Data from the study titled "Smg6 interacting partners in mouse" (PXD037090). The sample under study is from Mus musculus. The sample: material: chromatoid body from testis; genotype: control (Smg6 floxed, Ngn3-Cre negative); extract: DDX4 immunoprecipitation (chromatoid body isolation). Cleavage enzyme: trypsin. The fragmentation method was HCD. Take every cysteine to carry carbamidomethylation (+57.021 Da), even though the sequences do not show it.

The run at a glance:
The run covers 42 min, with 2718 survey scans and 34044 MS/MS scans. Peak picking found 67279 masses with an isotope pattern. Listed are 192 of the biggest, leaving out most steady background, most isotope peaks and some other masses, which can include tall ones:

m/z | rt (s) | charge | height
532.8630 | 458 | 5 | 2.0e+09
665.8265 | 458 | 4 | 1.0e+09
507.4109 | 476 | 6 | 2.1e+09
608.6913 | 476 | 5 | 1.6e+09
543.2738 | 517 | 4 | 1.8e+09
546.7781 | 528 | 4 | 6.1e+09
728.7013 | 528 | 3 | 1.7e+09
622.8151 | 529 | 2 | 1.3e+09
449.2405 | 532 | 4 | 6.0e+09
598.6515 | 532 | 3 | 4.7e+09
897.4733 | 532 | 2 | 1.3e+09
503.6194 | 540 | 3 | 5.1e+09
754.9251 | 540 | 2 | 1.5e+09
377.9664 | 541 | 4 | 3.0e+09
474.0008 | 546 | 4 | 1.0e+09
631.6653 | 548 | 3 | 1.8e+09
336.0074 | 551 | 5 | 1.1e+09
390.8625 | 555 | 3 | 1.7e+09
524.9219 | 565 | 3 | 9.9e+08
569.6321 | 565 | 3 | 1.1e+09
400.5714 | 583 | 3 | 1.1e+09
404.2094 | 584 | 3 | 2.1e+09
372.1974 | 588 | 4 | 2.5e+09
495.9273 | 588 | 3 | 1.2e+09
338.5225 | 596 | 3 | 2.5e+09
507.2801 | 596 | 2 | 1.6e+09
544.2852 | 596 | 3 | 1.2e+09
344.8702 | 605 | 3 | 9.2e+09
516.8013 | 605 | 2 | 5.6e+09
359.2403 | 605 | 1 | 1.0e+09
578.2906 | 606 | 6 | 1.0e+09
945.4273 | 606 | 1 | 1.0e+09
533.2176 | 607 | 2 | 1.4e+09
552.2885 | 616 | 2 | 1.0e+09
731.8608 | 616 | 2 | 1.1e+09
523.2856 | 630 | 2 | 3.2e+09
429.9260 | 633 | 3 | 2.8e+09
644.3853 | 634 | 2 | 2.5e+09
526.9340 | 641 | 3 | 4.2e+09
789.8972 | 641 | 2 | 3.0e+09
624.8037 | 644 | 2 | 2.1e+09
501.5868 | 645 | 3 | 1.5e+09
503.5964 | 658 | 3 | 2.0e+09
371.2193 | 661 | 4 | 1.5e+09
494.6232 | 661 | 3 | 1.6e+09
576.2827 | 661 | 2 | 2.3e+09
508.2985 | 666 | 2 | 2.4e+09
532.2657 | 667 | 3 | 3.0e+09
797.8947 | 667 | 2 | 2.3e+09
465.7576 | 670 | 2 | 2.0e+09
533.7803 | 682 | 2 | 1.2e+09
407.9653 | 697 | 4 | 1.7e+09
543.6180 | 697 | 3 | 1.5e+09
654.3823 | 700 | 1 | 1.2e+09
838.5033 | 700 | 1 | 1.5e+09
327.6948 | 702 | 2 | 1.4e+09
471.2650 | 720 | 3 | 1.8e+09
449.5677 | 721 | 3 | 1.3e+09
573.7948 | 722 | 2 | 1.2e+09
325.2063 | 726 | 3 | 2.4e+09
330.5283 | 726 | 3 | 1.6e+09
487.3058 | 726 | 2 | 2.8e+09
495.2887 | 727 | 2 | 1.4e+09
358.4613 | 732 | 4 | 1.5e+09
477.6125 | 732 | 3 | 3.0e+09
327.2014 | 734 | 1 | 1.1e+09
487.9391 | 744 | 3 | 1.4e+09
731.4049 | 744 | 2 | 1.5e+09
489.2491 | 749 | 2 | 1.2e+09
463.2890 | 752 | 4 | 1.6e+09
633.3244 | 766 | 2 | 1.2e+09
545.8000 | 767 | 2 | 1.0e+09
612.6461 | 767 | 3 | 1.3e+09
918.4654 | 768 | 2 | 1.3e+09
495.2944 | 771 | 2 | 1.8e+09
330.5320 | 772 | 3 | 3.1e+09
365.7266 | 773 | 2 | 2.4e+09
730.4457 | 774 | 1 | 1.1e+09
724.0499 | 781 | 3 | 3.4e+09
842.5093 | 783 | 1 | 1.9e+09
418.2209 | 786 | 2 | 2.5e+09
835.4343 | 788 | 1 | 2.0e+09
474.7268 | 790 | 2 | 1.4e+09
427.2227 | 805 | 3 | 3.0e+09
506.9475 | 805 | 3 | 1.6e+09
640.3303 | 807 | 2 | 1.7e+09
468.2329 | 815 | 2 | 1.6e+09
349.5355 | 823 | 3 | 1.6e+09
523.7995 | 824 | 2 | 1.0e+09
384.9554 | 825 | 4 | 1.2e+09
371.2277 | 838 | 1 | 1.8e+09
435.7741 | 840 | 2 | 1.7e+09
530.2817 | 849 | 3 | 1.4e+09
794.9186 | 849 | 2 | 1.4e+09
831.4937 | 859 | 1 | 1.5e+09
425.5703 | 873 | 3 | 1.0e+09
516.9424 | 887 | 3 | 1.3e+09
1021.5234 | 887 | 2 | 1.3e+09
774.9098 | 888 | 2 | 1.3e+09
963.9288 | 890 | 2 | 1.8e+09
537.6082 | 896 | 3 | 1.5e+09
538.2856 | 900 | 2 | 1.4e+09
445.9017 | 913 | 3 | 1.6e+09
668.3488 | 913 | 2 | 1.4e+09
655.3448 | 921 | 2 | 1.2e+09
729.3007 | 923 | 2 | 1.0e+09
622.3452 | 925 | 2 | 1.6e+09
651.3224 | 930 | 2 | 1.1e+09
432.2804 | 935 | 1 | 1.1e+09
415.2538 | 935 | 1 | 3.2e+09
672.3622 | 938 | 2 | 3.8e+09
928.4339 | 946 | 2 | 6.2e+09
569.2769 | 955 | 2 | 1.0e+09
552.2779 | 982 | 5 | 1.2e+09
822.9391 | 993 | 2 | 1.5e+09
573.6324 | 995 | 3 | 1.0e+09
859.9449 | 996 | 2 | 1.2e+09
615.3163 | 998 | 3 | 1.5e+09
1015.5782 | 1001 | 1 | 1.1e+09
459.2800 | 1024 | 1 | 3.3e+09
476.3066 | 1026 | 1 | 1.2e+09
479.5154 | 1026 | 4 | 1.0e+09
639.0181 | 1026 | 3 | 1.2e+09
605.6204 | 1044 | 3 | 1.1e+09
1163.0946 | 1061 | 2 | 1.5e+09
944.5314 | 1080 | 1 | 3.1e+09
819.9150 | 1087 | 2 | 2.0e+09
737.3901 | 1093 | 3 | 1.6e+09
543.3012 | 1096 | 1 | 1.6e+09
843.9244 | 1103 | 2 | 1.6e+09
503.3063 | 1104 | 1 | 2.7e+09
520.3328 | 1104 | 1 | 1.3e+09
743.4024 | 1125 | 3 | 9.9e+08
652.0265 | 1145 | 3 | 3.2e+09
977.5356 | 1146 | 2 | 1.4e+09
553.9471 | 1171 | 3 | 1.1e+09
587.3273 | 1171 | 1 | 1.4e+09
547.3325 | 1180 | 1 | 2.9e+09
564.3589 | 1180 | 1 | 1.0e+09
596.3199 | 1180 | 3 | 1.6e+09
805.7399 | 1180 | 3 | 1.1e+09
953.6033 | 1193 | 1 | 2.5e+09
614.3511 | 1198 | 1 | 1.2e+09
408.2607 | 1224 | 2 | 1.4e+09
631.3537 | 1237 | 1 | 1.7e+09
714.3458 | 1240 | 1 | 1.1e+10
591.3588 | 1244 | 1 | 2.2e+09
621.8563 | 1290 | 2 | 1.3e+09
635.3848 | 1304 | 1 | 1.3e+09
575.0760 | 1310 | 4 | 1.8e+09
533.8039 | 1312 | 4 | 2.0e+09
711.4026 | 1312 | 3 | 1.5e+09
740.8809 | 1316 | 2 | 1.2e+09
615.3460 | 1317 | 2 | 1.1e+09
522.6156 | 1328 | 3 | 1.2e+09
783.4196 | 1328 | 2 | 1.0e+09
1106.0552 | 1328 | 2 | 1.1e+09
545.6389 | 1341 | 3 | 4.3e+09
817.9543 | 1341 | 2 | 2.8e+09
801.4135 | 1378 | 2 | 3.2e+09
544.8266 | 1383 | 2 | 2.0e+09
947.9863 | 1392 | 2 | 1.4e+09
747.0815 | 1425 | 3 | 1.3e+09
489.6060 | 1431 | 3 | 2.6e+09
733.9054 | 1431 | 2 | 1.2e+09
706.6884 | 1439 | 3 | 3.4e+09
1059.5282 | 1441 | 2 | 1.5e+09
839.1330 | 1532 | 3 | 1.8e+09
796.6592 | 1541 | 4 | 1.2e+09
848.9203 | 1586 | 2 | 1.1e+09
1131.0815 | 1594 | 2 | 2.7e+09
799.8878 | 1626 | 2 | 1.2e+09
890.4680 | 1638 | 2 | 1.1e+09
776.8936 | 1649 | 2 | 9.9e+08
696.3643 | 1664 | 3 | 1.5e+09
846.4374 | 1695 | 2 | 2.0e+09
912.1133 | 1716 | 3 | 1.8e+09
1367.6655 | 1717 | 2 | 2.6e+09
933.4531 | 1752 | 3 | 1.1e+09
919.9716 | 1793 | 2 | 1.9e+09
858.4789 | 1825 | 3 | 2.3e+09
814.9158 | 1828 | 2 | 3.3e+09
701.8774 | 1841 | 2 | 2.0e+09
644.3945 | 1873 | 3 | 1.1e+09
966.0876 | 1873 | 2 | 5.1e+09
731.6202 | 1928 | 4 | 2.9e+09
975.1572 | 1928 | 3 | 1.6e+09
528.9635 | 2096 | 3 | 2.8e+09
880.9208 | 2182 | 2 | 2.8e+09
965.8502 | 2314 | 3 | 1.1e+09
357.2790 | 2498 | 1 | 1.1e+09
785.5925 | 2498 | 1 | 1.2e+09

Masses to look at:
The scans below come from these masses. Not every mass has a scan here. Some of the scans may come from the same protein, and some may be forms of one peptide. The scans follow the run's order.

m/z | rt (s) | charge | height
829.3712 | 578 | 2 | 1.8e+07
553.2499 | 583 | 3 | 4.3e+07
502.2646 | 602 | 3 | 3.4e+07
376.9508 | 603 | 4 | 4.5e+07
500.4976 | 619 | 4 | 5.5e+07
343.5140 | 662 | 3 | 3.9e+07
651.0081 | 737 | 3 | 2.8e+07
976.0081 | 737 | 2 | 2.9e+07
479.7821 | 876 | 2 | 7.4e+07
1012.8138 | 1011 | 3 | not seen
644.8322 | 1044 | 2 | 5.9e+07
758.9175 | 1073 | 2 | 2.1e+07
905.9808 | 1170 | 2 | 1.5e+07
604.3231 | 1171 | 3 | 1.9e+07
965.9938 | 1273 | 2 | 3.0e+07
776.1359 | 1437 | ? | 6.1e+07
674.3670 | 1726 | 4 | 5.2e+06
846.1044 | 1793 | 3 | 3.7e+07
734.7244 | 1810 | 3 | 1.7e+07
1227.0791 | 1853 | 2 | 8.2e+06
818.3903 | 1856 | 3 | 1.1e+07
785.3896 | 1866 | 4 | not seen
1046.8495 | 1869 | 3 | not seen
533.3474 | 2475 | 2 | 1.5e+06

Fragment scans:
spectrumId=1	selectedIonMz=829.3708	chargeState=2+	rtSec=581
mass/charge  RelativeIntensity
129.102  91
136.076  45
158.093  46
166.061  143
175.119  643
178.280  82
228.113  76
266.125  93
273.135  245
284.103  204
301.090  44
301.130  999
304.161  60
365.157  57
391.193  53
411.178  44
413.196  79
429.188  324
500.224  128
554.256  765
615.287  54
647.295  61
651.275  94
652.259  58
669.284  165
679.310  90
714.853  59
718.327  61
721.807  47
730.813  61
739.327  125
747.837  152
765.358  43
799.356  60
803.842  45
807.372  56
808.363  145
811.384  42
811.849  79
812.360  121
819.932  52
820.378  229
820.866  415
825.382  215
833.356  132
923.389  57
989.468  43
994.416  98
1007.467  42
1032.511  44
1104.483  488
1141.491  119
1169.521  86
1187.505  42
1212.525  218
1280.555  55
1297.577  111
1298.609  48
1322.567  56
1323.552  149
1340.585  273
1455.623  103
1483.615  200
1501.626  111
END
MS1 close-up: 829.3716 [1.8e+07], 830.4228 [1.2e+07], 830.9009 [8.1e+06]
What each peak is: 175.119 = y1 +R; 304.161 = y2 +E; 391.193 = y3 +S; 554.256 = y4 +Y; 669.284 = y5 +D; 825.382 = y6 +R; 413.196 = y6^2+; 615.287 = y10^2+; 679.310 = y11^2+ +Q; 747.837 = y12^2+ +H; 301.130 = b2 +YH; 429.188 = b3 +Q; 500.224 = b4 +A; 647.295 = b5 +F; 718.327 = b6 +A; 833.356 = b7 +D; 989.468 = b8 +R; 1104.483 = b9 +D; 1483.615 = b12 +YSE; 158.093 = y1-17; 651.275 = y5-18; 652.259 = y5-17; 807.372 = y6-18; 808.363 = y6-17; 923.389 = y7-17; 994.416 = y8-17; 1141.491 = y9-17; 1212.525 = y10-17; 1340.585 = y11-17; 739.327 = y12-17^2+; 411.178 = b3-18; 273.135 = a2; 1455.623 = a12; 820.866 = prec-17^2+; 266.125 = internal-HQ; 136.076 = imm. Y
Sequences that fit:
- YHQAFADRDYSER, probability 0.99
Source protein: Tektin-4 (Tekt4, Q149S1)

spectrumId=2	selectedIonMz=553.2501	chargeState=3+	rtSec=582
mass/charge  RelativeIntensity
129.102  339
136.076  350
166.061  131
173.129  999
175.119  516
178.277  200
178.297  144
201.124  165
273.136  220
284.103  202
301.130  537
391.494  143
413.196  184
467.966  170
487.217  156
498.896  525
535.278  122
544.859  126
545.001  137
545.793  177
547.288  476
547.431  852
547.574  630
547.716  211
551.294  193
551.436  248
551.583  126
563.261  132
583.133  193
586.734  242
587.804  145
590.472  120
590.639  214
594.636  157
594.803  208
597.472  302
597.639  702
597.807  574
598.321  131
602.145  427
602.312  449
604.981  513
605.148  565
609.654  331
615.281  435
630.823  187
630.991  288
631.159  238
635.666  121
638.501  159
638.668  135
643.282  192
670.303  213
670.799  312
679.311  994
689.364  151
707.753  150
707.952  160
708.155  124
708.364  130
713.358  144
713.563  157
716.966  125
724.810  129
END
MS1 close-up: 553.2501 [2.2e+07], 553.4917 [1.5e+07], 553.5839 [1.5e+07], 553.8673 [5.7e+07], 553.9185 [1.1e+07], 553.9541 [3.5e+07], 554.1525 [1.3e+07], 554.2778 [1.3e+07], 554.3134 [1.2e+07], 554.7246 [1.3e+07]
Same neutral mass as scan 1, in a different charge state and at about the same time. Shared peaks include that scan's b2, y1, y6^2+, y10^2+ and y11^2+.
What each peak is: 175.119 = y1 +R; 413.196 = y6^2+; 615.281 = y10^2+; 679.311 = y11^2+ +Q; 498.896 = y12^3+ +H; 301.130 = b2 +YH; 670.303 = y11-18^2+; 670.799 = y11-17^2+; 273.136 = a2; 547.574 = prec-17^3+; 136.076 = imm. Y
Sequences that fit:
- YHQAFADRDYSER, probability 0.90
Source protein: Tektin-4 (Tekt4, Q149S1)

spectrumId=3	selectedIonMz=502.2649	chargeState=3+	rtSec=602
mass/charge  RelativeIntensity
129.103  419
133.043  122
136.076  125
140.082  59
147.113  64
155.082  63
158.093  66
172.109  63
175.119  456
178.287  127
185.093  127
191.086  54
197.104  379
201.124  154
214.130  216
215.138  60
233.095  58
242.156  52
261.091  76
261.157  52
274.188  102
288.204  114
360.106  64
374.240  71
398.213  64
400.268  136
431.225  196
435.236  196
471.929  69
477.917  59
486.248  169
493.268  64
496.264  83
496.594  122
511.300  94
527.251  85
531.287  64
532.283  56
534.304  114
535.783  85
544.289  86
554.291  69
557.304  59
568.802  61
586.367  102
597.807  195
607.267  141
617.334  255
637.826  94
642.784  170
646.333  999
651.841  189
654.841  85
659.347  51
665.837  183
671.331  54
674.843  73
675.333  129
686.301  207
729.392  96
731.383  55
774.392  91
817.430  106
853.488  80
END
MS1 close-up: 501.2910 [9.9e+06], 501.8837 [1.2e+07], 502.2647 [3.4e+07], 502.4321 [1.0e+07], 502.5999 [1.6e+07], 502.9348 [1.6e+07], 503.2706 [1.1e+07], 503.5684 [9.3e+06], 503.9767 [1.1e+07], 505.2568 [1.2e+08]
What each peak is: 175.119 = y1 +R; 435.236 = y3 +PY; 534.304 = y4 +V; 554.291 = y9^2+; 597.807 = y10^2+ +S; 646.333 = y11^2+ +P; 431.225 = y11^3+; 214.130 = b2 +GR; 398.213 = b4 +PS; 511.300 = b5 +I; 671.331 = b6 +C; 486.248 = b9^2+ +SGR; 535.783 = b10^2+ +V; 665.837 = b12^2+ +PY; 158.093 = y1-17; 817.430 = y7-17; 637.826 = y11-17^2+; 197.104 = b2-17; 496.264 = prec-18^3+; 496.594 = prec-17^3+; 185.093 = internal-PS; 201.124 = internal-SI; 133.043 = imm. C(cam); 136.076 = imm. Y
Sequences that fit:
- GRPSICSGRVPYR, probability 0.99
Source protein: Tudor domain-containing protein 5 (Tdrd5, Q5VCS6)

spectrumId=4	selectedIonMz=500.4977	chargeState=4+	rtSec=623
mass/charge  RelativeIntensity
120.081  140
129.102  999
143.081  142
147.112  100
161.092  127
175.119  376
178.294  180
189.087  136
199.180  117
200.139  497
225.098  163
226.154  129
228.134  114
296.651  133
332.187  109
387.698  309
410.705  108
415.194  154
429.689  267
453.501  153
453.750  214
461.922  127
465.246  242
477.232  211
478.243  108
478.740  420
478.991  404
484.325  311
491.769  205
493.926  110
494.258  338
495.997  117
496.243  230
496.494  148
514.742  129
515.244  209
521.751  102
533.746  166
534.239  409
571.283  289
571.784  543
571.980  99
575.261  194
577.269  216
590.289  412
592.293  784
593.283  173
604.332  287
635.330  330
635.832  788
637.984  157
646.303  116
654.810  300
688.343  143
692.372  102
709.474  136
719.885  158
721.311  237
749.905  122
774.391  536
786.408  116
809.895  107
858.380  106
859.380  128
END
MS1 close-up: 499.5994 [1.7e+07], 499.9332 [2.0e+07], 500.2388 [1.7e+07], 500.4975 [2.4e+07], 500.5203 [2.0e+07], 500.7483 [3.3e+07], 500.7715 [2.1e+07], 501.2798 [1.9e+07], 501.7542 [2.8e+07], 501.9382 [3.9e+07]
What each peak is: 175.119 = y1 +R; 635.330 = y5; 533.746 = y8^2+ +CRD; 590.289 = y9^2+ +L; 654.810 = y10^2+ +E; 809.895 = y13^2+ +PNV; 637.984 = y15^3+ +HR; 478.740 = y15^4+; 225.098 = b2 +SH; 592.293 = b5 +RPN; 296.651 = b5^2+; 410.705 = b7^2+ +VE; 646.303 = y10-17^2+; 575.261 = b5-17; 495.997 = prec-18^4+; 496.243 = prec-17^4+; 120.081 = imm. F; 478.991 = y15^4+ isotope; 496.494 = prec-17^4+ isotope
Sequences that fit:
- SHRPNVELCRDNAQFR, probability 0.99
Source protein: Tektin-4 (Tekt4, Q149S1)

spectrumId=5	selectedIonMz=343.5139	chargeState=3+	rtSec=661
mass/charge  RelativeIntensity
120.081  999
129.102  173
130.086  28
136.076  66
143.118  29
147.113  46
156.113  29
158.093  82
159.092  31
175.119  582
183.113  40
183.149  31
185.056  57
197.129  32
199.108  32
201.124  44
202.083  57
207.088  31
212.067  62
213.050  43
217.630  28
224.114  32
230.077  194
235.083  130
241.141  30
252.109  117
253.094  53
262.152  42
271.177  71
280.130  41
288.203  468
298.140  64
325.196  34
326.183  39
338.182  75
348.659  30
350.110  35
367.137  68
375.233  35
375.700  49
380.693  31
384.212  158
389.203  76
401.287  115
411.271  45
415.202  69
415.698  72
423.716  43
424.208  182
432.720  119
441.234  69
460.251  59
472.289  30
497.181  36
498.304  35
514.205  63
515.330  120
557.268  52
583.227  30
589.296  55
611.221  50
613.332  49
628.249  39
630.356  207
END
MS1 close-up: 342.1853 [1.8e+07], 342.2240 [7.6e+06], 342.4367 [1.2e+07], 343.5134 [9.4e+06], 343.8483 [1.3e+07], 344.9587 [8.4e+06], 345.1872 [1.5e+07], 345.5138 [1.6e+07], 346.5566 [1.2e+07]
What each peak is: 175.119 = y1 +R; 288.203 = y2 +L; 401.287 = y3 +L; 515.330 = y4 +N; 630.356 = y5 +D; 384.212 = y6^2+ +H; 441.234 = y7^2+ +N; 514.205 = b4; 628.249 = b5 +N; 158.093 = y1-17; 271.177 = y2-17; 498.304 = y4-17; 613.332 = y5-17; 375.700 = y6-17^2+; 432.720 = y7-17^2+; 497.181 = b4-17; 611.221 = b5-17; 202.083 = internal-DN-28; 224.114 = internal-NH-28; 230.077 = internal-DN; 252.109 = internal-NH; 253.094 = internal-HD; 367.137 = internal-NHD; 120.081 = imm. F
Sequences that fit:
- FNHDNLLR, probability 0.99
Source protein: Tektin-4 (Tekt4, Q149S1)

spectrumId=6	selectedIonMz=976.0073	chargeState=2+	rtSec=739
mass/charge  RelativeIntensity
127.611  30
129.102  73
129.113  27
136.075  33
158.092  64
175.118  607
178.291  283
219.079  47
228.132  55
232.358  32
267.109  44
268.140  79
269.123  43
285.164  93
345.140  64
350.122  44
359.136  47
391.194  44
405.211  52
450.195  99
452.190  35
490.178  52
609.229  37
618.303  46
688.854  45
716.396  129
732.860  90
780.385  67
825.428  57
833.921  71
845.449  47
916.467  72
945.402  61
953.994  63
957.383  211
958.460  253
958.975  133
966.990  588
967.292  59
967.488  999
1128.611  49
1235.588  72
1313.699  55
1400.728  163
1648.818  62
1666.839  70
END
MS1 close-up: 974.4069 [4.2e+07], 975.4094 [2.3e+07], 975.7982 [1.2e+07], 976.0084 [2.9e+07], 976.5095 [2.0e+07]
What each peak is: 175.118 = y1 +R; 716.396 = y7; 845.449 = y8 +E; 916.467 = y9 +A; 1128.611 = y11 +LV; 1313.699 = y13 +GQ; 1400.728 = y14 +S; 1666.839 = y16 +HE; 833.921 = y16^2+; 285.164 = b2 +QR; 1235.588 = b11; 618.303 = b11^2+; 732.860 = b14^2+ +TGA; 1648.818 = b16 +LA; 158.092 = y1-17; 268.140 = b2-17; 780.385 = b15-18^2+; 966.990 = prec-18^2+; 967.488 = prec-17^2+; 129.113 = imm. R
Sequences that fit:
- QRHESGQLVAETGALAQR, probability 0.99
Source protein: Tektin-4 (Tekt4, Q149S1)

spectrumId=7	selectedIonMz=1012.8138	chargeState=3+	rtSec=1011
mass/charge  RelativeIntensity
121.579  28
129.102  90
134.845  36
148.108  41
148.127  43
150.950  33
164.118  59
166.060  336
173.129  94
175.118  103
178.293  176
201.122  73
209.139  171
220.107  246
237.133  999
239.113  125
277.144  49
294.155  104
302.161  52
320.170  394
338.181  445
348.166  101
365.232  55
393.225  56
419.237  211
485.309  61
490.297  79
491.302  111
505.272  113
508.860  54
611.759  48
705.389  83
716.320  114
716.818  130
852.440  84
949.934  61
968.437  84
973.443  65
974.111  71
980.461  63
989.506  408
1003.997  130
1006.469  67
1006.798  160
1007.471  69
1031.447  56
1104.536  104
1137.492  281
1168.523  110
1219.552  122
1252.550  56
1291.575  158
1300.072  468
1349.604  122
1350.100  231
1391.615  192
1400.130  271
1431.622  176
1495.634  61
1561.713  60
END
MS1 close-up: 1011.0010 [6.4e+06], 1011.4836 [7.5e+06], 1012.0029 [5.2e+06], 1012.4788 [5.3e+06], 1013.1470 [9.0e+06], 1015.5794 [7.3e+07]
What each peak is: 175.118 = y1 +R; 505.272 = y5; 705.389 = y7 +SI; 852.440 = y8 +F; 989.506 = y9 +H; 1104.536 = y10 +D; 1219.552 = y11 +D; 1431.622 = y13 +PD; 716.320 = y13^2+; 1137.492 = y21^2+; 1300.072 = y24^2+ +PLD; 1349.604 = y25^2+ +V; 1400.130 = y26^2+ +T; 237.133 = b2 +VH; 338.181 = b3 +T; 1291.575 = y24-17^2+; 1391.615 = y26-17^2+; 320.170 = b3-18; 419.237 = b4-18; 209.139 = a2; 1006.469 = prec-18^3+; 1006.798 = prec-17^3+; 173.129 = internal-TV-28; 201.122 = internal-TV; 239.113 = internal-HT; 716.818 = y13^2+ isotope; 1350.100 = y25^2+ isotope
Sequences that fit:
- VHTVPLDARDGNEAEPDDDHFSIGVSSR as its M+1 isotope, probability 0.90
Source protein: RISC-loading complex subunit TARBP2 (Tarbp2, P97473)

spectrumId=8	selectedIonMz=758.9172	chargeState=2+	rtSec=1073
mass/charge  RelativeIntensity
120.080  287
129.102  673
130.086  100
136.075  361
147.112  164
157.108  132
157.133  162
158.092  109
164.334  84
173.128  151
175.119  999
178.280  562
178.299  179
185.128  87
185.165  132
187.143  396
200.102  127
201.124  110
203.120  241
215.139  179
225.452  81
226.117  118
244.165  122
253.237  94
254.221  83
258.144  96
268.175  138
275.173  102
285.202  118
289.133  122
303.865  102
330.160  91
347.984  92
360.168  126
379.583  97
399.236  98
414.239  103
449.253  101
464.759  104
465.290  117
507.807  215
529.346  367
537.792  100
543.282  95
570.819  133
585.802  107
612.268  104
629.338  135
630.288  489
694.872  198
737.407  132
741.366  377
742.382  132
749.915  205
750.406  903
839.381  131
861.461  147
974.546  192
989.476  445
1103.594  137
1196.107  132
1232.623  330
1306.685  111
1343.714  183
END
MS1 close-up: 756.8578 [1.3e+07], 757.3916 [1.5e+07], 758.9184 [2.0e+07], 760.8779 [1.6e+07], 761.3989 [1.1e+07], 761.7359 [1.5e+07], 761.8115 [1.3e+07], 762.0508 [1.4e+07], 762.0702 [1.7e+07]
What each peak is: 175.119 = y1 +R; 861.461 = y8; 974.546 = y9 +L; 1103.594 = y10 +E; 1232.623 = y11 +E; 694.872 = y12^2+ +R; 285.202 = b2 +KR; 414.239 = b3 +E; 543.282 = b4 +E; 570.819 = b10^2+; 157.108 = y1-18; 158.092 = y1-17; 289.133 = y2-17; 360.168 = y3-17; 268.175 = b2-17; 749.915 = prec-18^2+; 750.406 = prec-17^2+
Sequences that fit:
- KREELSNVLAAMR, probability 0.99
Source protein: Large ribosomal subunit protein eL36 (Rpl36, P47964)

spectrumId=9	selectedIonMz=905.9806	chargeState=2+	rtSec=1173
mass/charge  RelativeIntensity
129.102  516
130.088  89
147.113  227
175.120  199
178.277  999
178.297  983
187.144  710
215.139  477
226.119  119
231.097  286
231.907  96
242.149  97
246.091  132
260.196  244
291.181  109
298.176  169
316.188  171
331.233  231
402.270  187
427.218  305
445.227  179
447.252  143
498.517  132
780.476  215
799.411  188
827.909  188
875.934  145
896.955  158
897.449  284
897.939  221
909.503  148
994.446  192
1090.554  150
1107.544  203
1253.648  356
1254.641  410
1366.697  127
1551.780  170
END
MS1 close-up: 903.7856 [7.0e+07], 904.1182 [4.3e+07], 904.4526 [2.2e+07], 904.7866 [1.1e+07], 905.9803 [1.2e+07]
What each peak is: 147.113 = y1 +K; 260.196 = y2 +L; 331.233 = y3 +A; 402.270 = y4 +A; 780.476 = y7 +HQI; 909.503 = y8 +E; 1253.648 = y11 +TDQ; 215.139 = b2 +TL; 316.188 = b3 +T; 445.227 = b4 +E; 1551.780 = b14; 129.102 = y1-18; 130.088 = y1-17; 298.176 = b3-18; 427.218 = b4-18; 187.144 = a2; 1254.641 = y11 isotope
Sequences that fit:
- TLTEITDQEHQIAALK, probability 0.99
Source protein: Tektin-4 (Tekt4, Q149S1)

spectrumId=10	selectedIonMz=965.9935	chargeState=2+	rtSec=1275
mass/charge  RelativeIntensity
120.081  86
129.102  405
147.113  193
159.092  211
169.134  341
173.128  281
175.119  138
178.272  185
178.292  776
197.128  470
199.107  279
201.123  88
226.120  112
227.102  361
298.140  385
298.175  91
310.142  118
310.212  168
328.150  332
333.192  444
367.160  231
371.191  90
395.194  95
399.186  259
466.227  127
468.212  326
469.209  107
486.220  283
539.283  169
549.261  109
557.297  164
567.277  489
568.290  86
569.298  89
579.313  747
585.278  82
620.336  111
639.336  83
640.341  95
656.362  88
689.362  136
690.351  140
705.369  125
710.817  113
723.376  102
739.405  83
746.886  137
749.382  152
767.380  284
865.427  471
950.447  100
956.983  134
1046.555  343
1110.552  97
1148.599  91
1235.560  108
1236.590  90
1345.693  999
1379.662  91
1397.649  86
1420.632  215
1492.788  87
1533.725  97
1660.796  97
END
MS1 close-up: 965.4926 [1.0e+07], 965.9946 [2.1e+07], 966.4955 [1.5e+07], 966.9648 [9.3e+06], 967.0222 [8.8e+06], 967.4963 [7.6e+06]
What each peak is: none made
Sequences that fit: no confident match
Several fragments fit a peptide of similar m/z: TPEASVPTTPELQPFTSK [z=2] - 147.113 = y1; 199.107 = b2; 328.150 = b3; 399.186 = b4; 486.220 = b5; 579.313 = y5; 1046.555 = y9; 1345.693 = y12

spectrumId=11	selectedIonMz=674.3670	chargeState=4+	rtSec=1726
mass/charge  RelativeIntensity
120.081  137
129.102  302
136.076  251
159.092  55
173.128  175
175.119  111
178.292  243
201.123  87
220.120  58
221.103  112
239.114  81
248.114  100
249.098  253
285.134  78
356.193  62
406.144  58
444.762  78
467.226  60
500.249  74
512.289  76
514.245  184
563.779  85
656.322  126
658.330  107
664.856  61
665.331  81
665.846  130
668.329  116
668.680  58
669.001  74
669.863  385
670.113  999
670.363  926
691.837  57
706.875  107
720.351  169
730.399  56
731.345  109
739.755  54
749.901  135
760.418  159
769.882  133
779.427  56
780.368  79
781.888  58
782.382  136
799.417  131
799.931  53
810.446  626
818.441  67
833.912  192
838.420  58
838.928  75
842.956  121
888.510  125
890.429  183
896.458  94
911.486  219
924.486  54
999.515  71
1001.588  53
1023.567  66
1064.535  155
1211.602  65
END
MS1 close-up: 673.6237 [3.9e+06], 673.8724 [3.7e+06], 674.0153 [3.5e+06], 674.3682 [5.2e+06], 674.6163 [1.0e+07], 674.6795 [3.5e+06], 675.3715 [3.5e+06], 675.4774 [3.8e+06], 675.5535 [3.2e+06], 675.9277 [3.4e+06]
What each peak is: 175.119 = y1 +R; 760.418 = y6; 888.510 = y7 +K; 444.762 = y7^2+; 1001.588 = y8 +L; 739.755 = y18^3+; 810.446 = y20^3+ +PD; 248.114 = b2-18; 249.098 = b2-17; 668.329 = b11-17^2+; 781.888 = b13-18^2+; 782.382 = b13-17^2+; 838.420 = b14-18^2+; 838.928 = b14-17^2+; 669.863 = prec-18^4+; 670.113 = prec-17^4+; 136.076 = imm. Y; 670.363 = prec-17^4+ isotope
Sequences that fit:
- QHPDLVRDYVEVELLKETELIR, probability 0.90
Source protein: Tektin-4 (Tekt4, Q149S1)

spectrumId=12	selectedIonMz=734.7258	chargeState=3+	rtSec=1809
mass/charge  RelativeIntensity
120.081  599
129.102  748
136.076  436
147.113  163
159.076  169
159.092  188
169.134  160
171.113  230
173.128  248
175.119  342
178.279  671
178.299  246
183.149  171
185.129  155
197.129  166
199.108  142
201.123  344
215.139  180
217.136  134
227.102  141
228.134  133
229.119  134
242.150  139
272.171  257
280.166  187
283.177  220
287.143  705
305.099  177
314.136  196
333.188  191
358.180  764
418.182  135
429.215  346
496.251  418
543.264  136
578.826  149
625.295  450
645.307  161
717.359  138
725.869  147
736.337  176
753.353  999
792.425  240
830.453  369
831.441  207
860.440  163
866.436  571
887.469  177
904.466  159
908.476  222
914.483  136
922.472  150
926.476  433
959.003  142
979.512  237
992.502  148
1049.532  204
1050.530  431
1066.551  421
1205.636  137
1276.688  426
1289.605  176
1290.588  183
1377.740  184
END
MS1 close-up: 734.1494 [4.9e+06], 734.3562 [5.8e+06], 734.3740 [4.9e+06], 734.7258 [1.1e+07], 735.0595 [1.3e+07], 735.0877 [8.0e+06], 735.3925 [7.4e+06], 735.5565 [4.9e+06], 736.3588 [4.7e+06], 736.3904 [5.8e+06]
What each peak is: 175.119 = y1 +R; 333.188 = y3 +GT; 496.251 = y4 +Y; 625.295 = y5 +E; 753.353 = y6 +Q; 866.436 = y7 +L; 979.512 = y8 +L; 1066.551 = y9 +S; 1276.688 = y11 +PI; 1377.740 = y12 +T; 830.453 = y15^2+ +PGK; 887.469 = y16^2+ +N; 287.143 = b2 +[+42.0106]-ML; 358.180 = b3 +A; 429.215 = b4 +A; 543.264 = b5 +N; 926.476 = b9; 1049.532 = y9-17; 914.483 = y17-17^2+; 1205.636 = b12-18; 159.076 = internal-GT; 171.113 = internal-TP-28; 173.128 = internal-IS-28; 185.129 = internal-LA; 199.108 = internal-TP; 201.123 = internal-IS; 242.150 = internal-LQ; 283.177 = internal-PGK; 136.076 = imm. Y
Sequences that fit:
- [+42.0106]-MLAANPGKTPISLLQEYGTR, probability 0.99
Source protein: RISC-loading complex subunit TARBP2 (Tarbp2, P97473)

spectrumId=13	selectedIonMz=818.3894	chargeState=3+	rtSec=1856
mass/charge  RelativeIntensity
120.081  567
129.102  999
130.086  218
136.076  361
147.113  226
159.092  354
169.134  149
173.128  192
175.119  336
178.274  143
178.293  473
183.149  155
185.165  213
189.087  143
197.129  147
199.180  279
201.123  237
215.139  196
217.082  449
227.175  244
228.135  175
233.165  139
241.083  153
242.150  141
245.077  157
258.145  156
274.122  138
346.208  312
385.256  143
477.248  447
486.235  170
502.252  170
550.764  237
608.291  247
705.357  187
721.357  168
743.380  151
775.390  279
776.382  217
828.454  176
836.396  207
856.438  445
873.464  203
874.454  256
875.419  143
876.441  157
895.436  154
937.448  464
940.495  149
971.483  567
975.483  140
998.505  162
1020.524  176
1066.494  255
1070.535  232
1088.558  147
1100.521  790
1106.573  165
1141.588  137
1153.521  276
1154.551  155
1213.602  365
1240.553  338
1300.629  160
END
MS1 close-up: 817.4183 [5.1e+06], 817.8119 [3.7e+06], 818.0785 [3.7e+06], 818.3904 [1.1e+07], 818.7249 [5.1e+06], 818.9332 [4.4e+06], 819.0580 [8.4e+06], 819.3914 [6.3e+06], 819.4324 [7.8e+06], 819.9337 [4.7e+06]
What each peak is: 147.113 = y1 +K; 346.208 = y3 +AQ; 477.248 = y4 +M; 608.291 = y5 +M; 836.396 = y7 +DL; 937.448 = y8 +T; 1066.494 = y9 +E; 1153.521 = y10 +S; 1240.553 = y11 +S; 217.082 = b2 +SE; 971.483 = b8; 486.235 = b8^2+; 1100.521 = b9 +E; 550.764 = b9^2+; 1213.602 = b10 +L; 1300.629 = b11 +S; 129.102 = y1-18; 130.086 = y1-17; 258.145 = y2-17; 189.087 = a2; 173.128 = internal-LS-28; 201.123 = internal-LS; 242.150 = internal-LQ; 245.077 = internal-DE
Sequences that fit:
- SELQREIDELSSETDLMMAQK, probability 0.99
Source protein: Tektin-4 (Tekt4, Q149S1)

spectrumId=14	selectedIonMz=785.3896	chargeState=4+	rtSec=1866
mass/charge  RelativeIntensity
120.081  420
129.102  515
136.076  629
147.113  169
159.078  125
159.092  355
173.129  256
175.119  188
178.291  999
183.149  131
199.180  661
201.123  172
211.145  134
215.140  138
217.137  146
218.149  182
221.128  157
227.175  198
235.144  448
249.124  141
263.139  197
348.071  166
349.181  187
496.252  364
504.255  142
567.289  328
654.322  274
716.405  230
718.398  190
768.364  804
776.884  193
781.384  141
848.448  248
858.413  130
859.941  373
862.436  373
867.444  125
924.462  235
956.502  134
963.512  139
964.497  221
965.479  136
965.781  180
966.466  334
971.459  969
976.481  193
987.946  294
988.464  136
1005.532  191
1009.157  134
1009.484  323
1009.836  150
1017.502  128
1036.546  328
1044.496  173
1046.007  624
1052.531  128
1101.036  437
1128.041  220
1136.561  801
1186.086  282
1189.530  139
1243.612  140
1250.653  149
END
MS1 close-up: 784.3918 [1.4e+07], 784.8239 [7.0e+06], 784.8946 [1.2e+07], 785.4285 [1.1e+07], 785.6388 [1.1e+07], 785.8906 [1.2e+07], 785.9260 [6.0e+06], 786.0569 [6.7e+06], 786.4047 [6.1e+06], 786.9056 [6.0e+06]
What each peak is: 175.119 = y1 +R; 349.181 = y3 +SS; 496.252 = y4 +F; 567.289 = y5 +A; 654.322 = y6 +S; 768.364 = y7 +N; 867.444 = y8 +V; 862.436 = y15^2+; 1128.041 = y20^2+; 971.459 = y25^3+; 1009.157 = y26^3+ +I; 227.175 = b2 +LI; 963.512 = b16^2+; 1101.036 = b18^2+ +CD; 1136.561 = b19^2+ +A; 1186.086 = b20^2+ +V; 199.180 = a2; 120.081 = imm. F; 1009.484 = y26^3+ isotope
Sequences that fit:
- LIDCILRDTAEDLRLQCDAVNSAFSSR, probability 0.99
Source protein: Tektin-4 (Tekt4, Q149S1)

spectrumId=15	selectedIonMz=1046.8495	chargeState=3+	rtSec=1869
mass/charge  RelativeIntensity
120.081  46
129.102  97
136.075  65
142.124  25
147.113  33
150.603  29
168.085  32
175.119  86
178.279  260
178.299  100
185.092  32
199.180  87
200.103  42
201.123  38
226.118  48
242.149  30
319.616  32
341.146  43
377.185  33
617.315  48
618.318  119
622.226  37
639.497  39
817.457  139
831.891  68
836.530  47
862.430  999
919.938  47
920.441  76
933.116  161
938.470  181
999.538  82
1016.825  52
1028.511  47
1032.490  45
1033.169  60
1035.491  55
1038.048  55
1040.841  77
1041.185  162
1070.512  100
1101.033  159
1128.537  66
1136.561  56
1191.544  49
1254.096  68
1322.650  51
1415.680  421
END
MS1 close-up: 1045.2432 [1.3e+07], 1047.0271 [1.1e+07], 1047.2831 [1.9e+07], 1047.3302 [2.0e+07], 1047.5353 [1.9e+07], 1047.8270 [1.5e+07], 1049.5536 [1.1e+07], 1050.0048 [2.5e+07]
The same neutral mass as scan 14, in a different charge state and at about the same time. Recurring here: scan 14's b18^2+, b19^2+, y1 and y15^2+.
What each peak is: 175.119 = y1 +R; 938.470 = y9; 862.430 = y15^2+; 919.938 = y16^2+ +D; 1070.512 = y19^2+ +TAE; 933.116 = y24^3+; 999.538 = b8; 1415.680 = b12; 1101.033 = b18^2+; 1136.561 = b19^2+ +A; 920.441 = y9-18; 1035.491 = y10-18; 1254.096 = y22-17^2+; 199.180 = a2; 1040.841 = prec-18^3+; 1041.185 = prec-17^3+; 242.149 = internal-LQ; 120.081 = imm. F
Sequences that fit:
- LIDCILRDTAEDLRLQCDAVNSAFSSR, probability 0.60
Source protein: Tektin-4 (Tekt4, Q149S1), if the peptide is right

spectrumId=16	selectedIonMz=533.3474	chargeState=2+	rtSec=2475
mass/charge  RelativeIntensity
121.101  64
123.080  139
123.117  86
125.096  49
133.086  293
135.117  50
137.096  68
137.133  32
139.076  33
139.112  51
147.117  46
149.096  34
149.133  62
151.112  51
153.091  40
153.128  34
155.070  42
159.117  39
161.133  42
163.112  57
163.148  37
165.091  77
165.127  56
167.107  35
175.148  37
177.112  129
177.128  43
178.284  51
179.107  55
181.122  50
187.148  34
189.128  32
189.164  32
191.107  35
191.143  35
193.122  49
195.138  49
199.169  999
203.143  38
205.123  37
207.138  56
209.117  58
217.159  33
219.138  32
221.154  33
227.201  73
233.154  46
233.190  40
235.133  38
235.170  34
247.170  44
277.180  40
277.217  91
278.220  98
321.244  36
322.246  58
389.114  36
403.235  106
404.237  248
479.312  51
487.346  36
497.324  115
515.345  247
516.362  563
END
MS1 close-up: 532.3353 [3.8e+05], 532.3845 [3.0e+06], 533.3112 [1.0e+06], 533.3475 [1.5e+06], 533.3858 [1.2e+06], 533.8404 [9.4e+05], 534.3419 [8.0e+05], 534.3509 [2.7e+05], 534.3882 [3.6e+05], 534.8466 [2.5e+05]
What each peak is: none made
Sequences that fit: no confident match

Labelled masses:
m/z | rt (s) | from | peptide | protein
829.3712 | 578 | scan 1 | YHQAFADRDYSER | Tekt4
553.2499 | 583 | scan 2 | YHQAFADRDYSER | Tekt4
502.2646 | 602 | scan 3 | GRPSICSGRVPYR | Tdrd5
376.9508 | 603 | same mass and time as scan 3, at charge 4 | GRPSICSGRVPYR | Tdrd5
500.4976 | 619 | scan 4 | SHRPNVELCRDNAQFR | Tekt4
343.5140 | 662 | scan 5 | FNHDNLLR | Tekt4
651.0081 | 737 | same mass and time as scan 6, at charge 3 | QRHESGQLVAETGALAQR | Tekt4
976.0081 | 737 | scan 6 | QRHESGQLVAETGALAQR | Tekt4
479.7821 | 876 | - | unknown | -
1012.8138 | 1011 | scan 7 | VHTVPLDARDGNEAEPDDDHFSIGVSSR as its M+1 isotope | Tarbp2
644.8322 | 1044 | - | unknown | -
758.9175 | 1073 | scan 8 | KREELSNVLAAMR | Rpl36
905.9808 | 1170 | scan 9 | TLTEITDQEHQIAALK | Tekt4
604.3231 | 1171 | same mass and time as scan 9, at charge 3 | TLTEITDQEHQIAALK | Tekt4
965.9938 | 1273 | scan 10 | unknown | -
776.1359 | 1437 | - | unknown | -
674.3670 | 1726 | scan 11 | QHPDLVRDYVEVELLKETELIR | Tekt4
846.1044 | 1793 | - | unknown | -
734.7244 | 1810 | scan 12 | [+42.0106]-MLAANPGKTPISLLQEYGTR | Tarbp2
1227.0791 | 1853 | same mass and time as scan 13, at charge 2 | SELQREIDELSSETDLMMAQK | Tekt4
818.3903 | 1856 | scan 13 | SELQREIDELSSETDLMMAQK | Tekt4
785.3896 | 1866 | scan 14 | LIDCILRDTAEDLRLQCDAVNSAFSSR | Tekt4
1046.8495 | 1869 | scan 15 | LIDCILRDTAEDLRLQCDAVNSAFSSR (uncertain) | Tekt4, if the peptide is right
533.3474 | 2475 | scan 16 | unknown | -

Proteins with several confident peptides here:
- Scans 1, 2, 4, 5, 6, 9, 11, 13 and 14: 8 peptides of Tektin-4 (Tekt4, Q149S1). These scans cover residues 64-94, 115-135, 163-184, 260-267, 281-307, 325-340 and 361-376 of its 447 residues. Scan 15 may belong here too.
- Scans 7 and 12: 2 peptides of RISC-loading complex subunit TARBP2 (Tarbp2, P97473). These scans cover residues 22-41 and 224-251 of its 365 residues.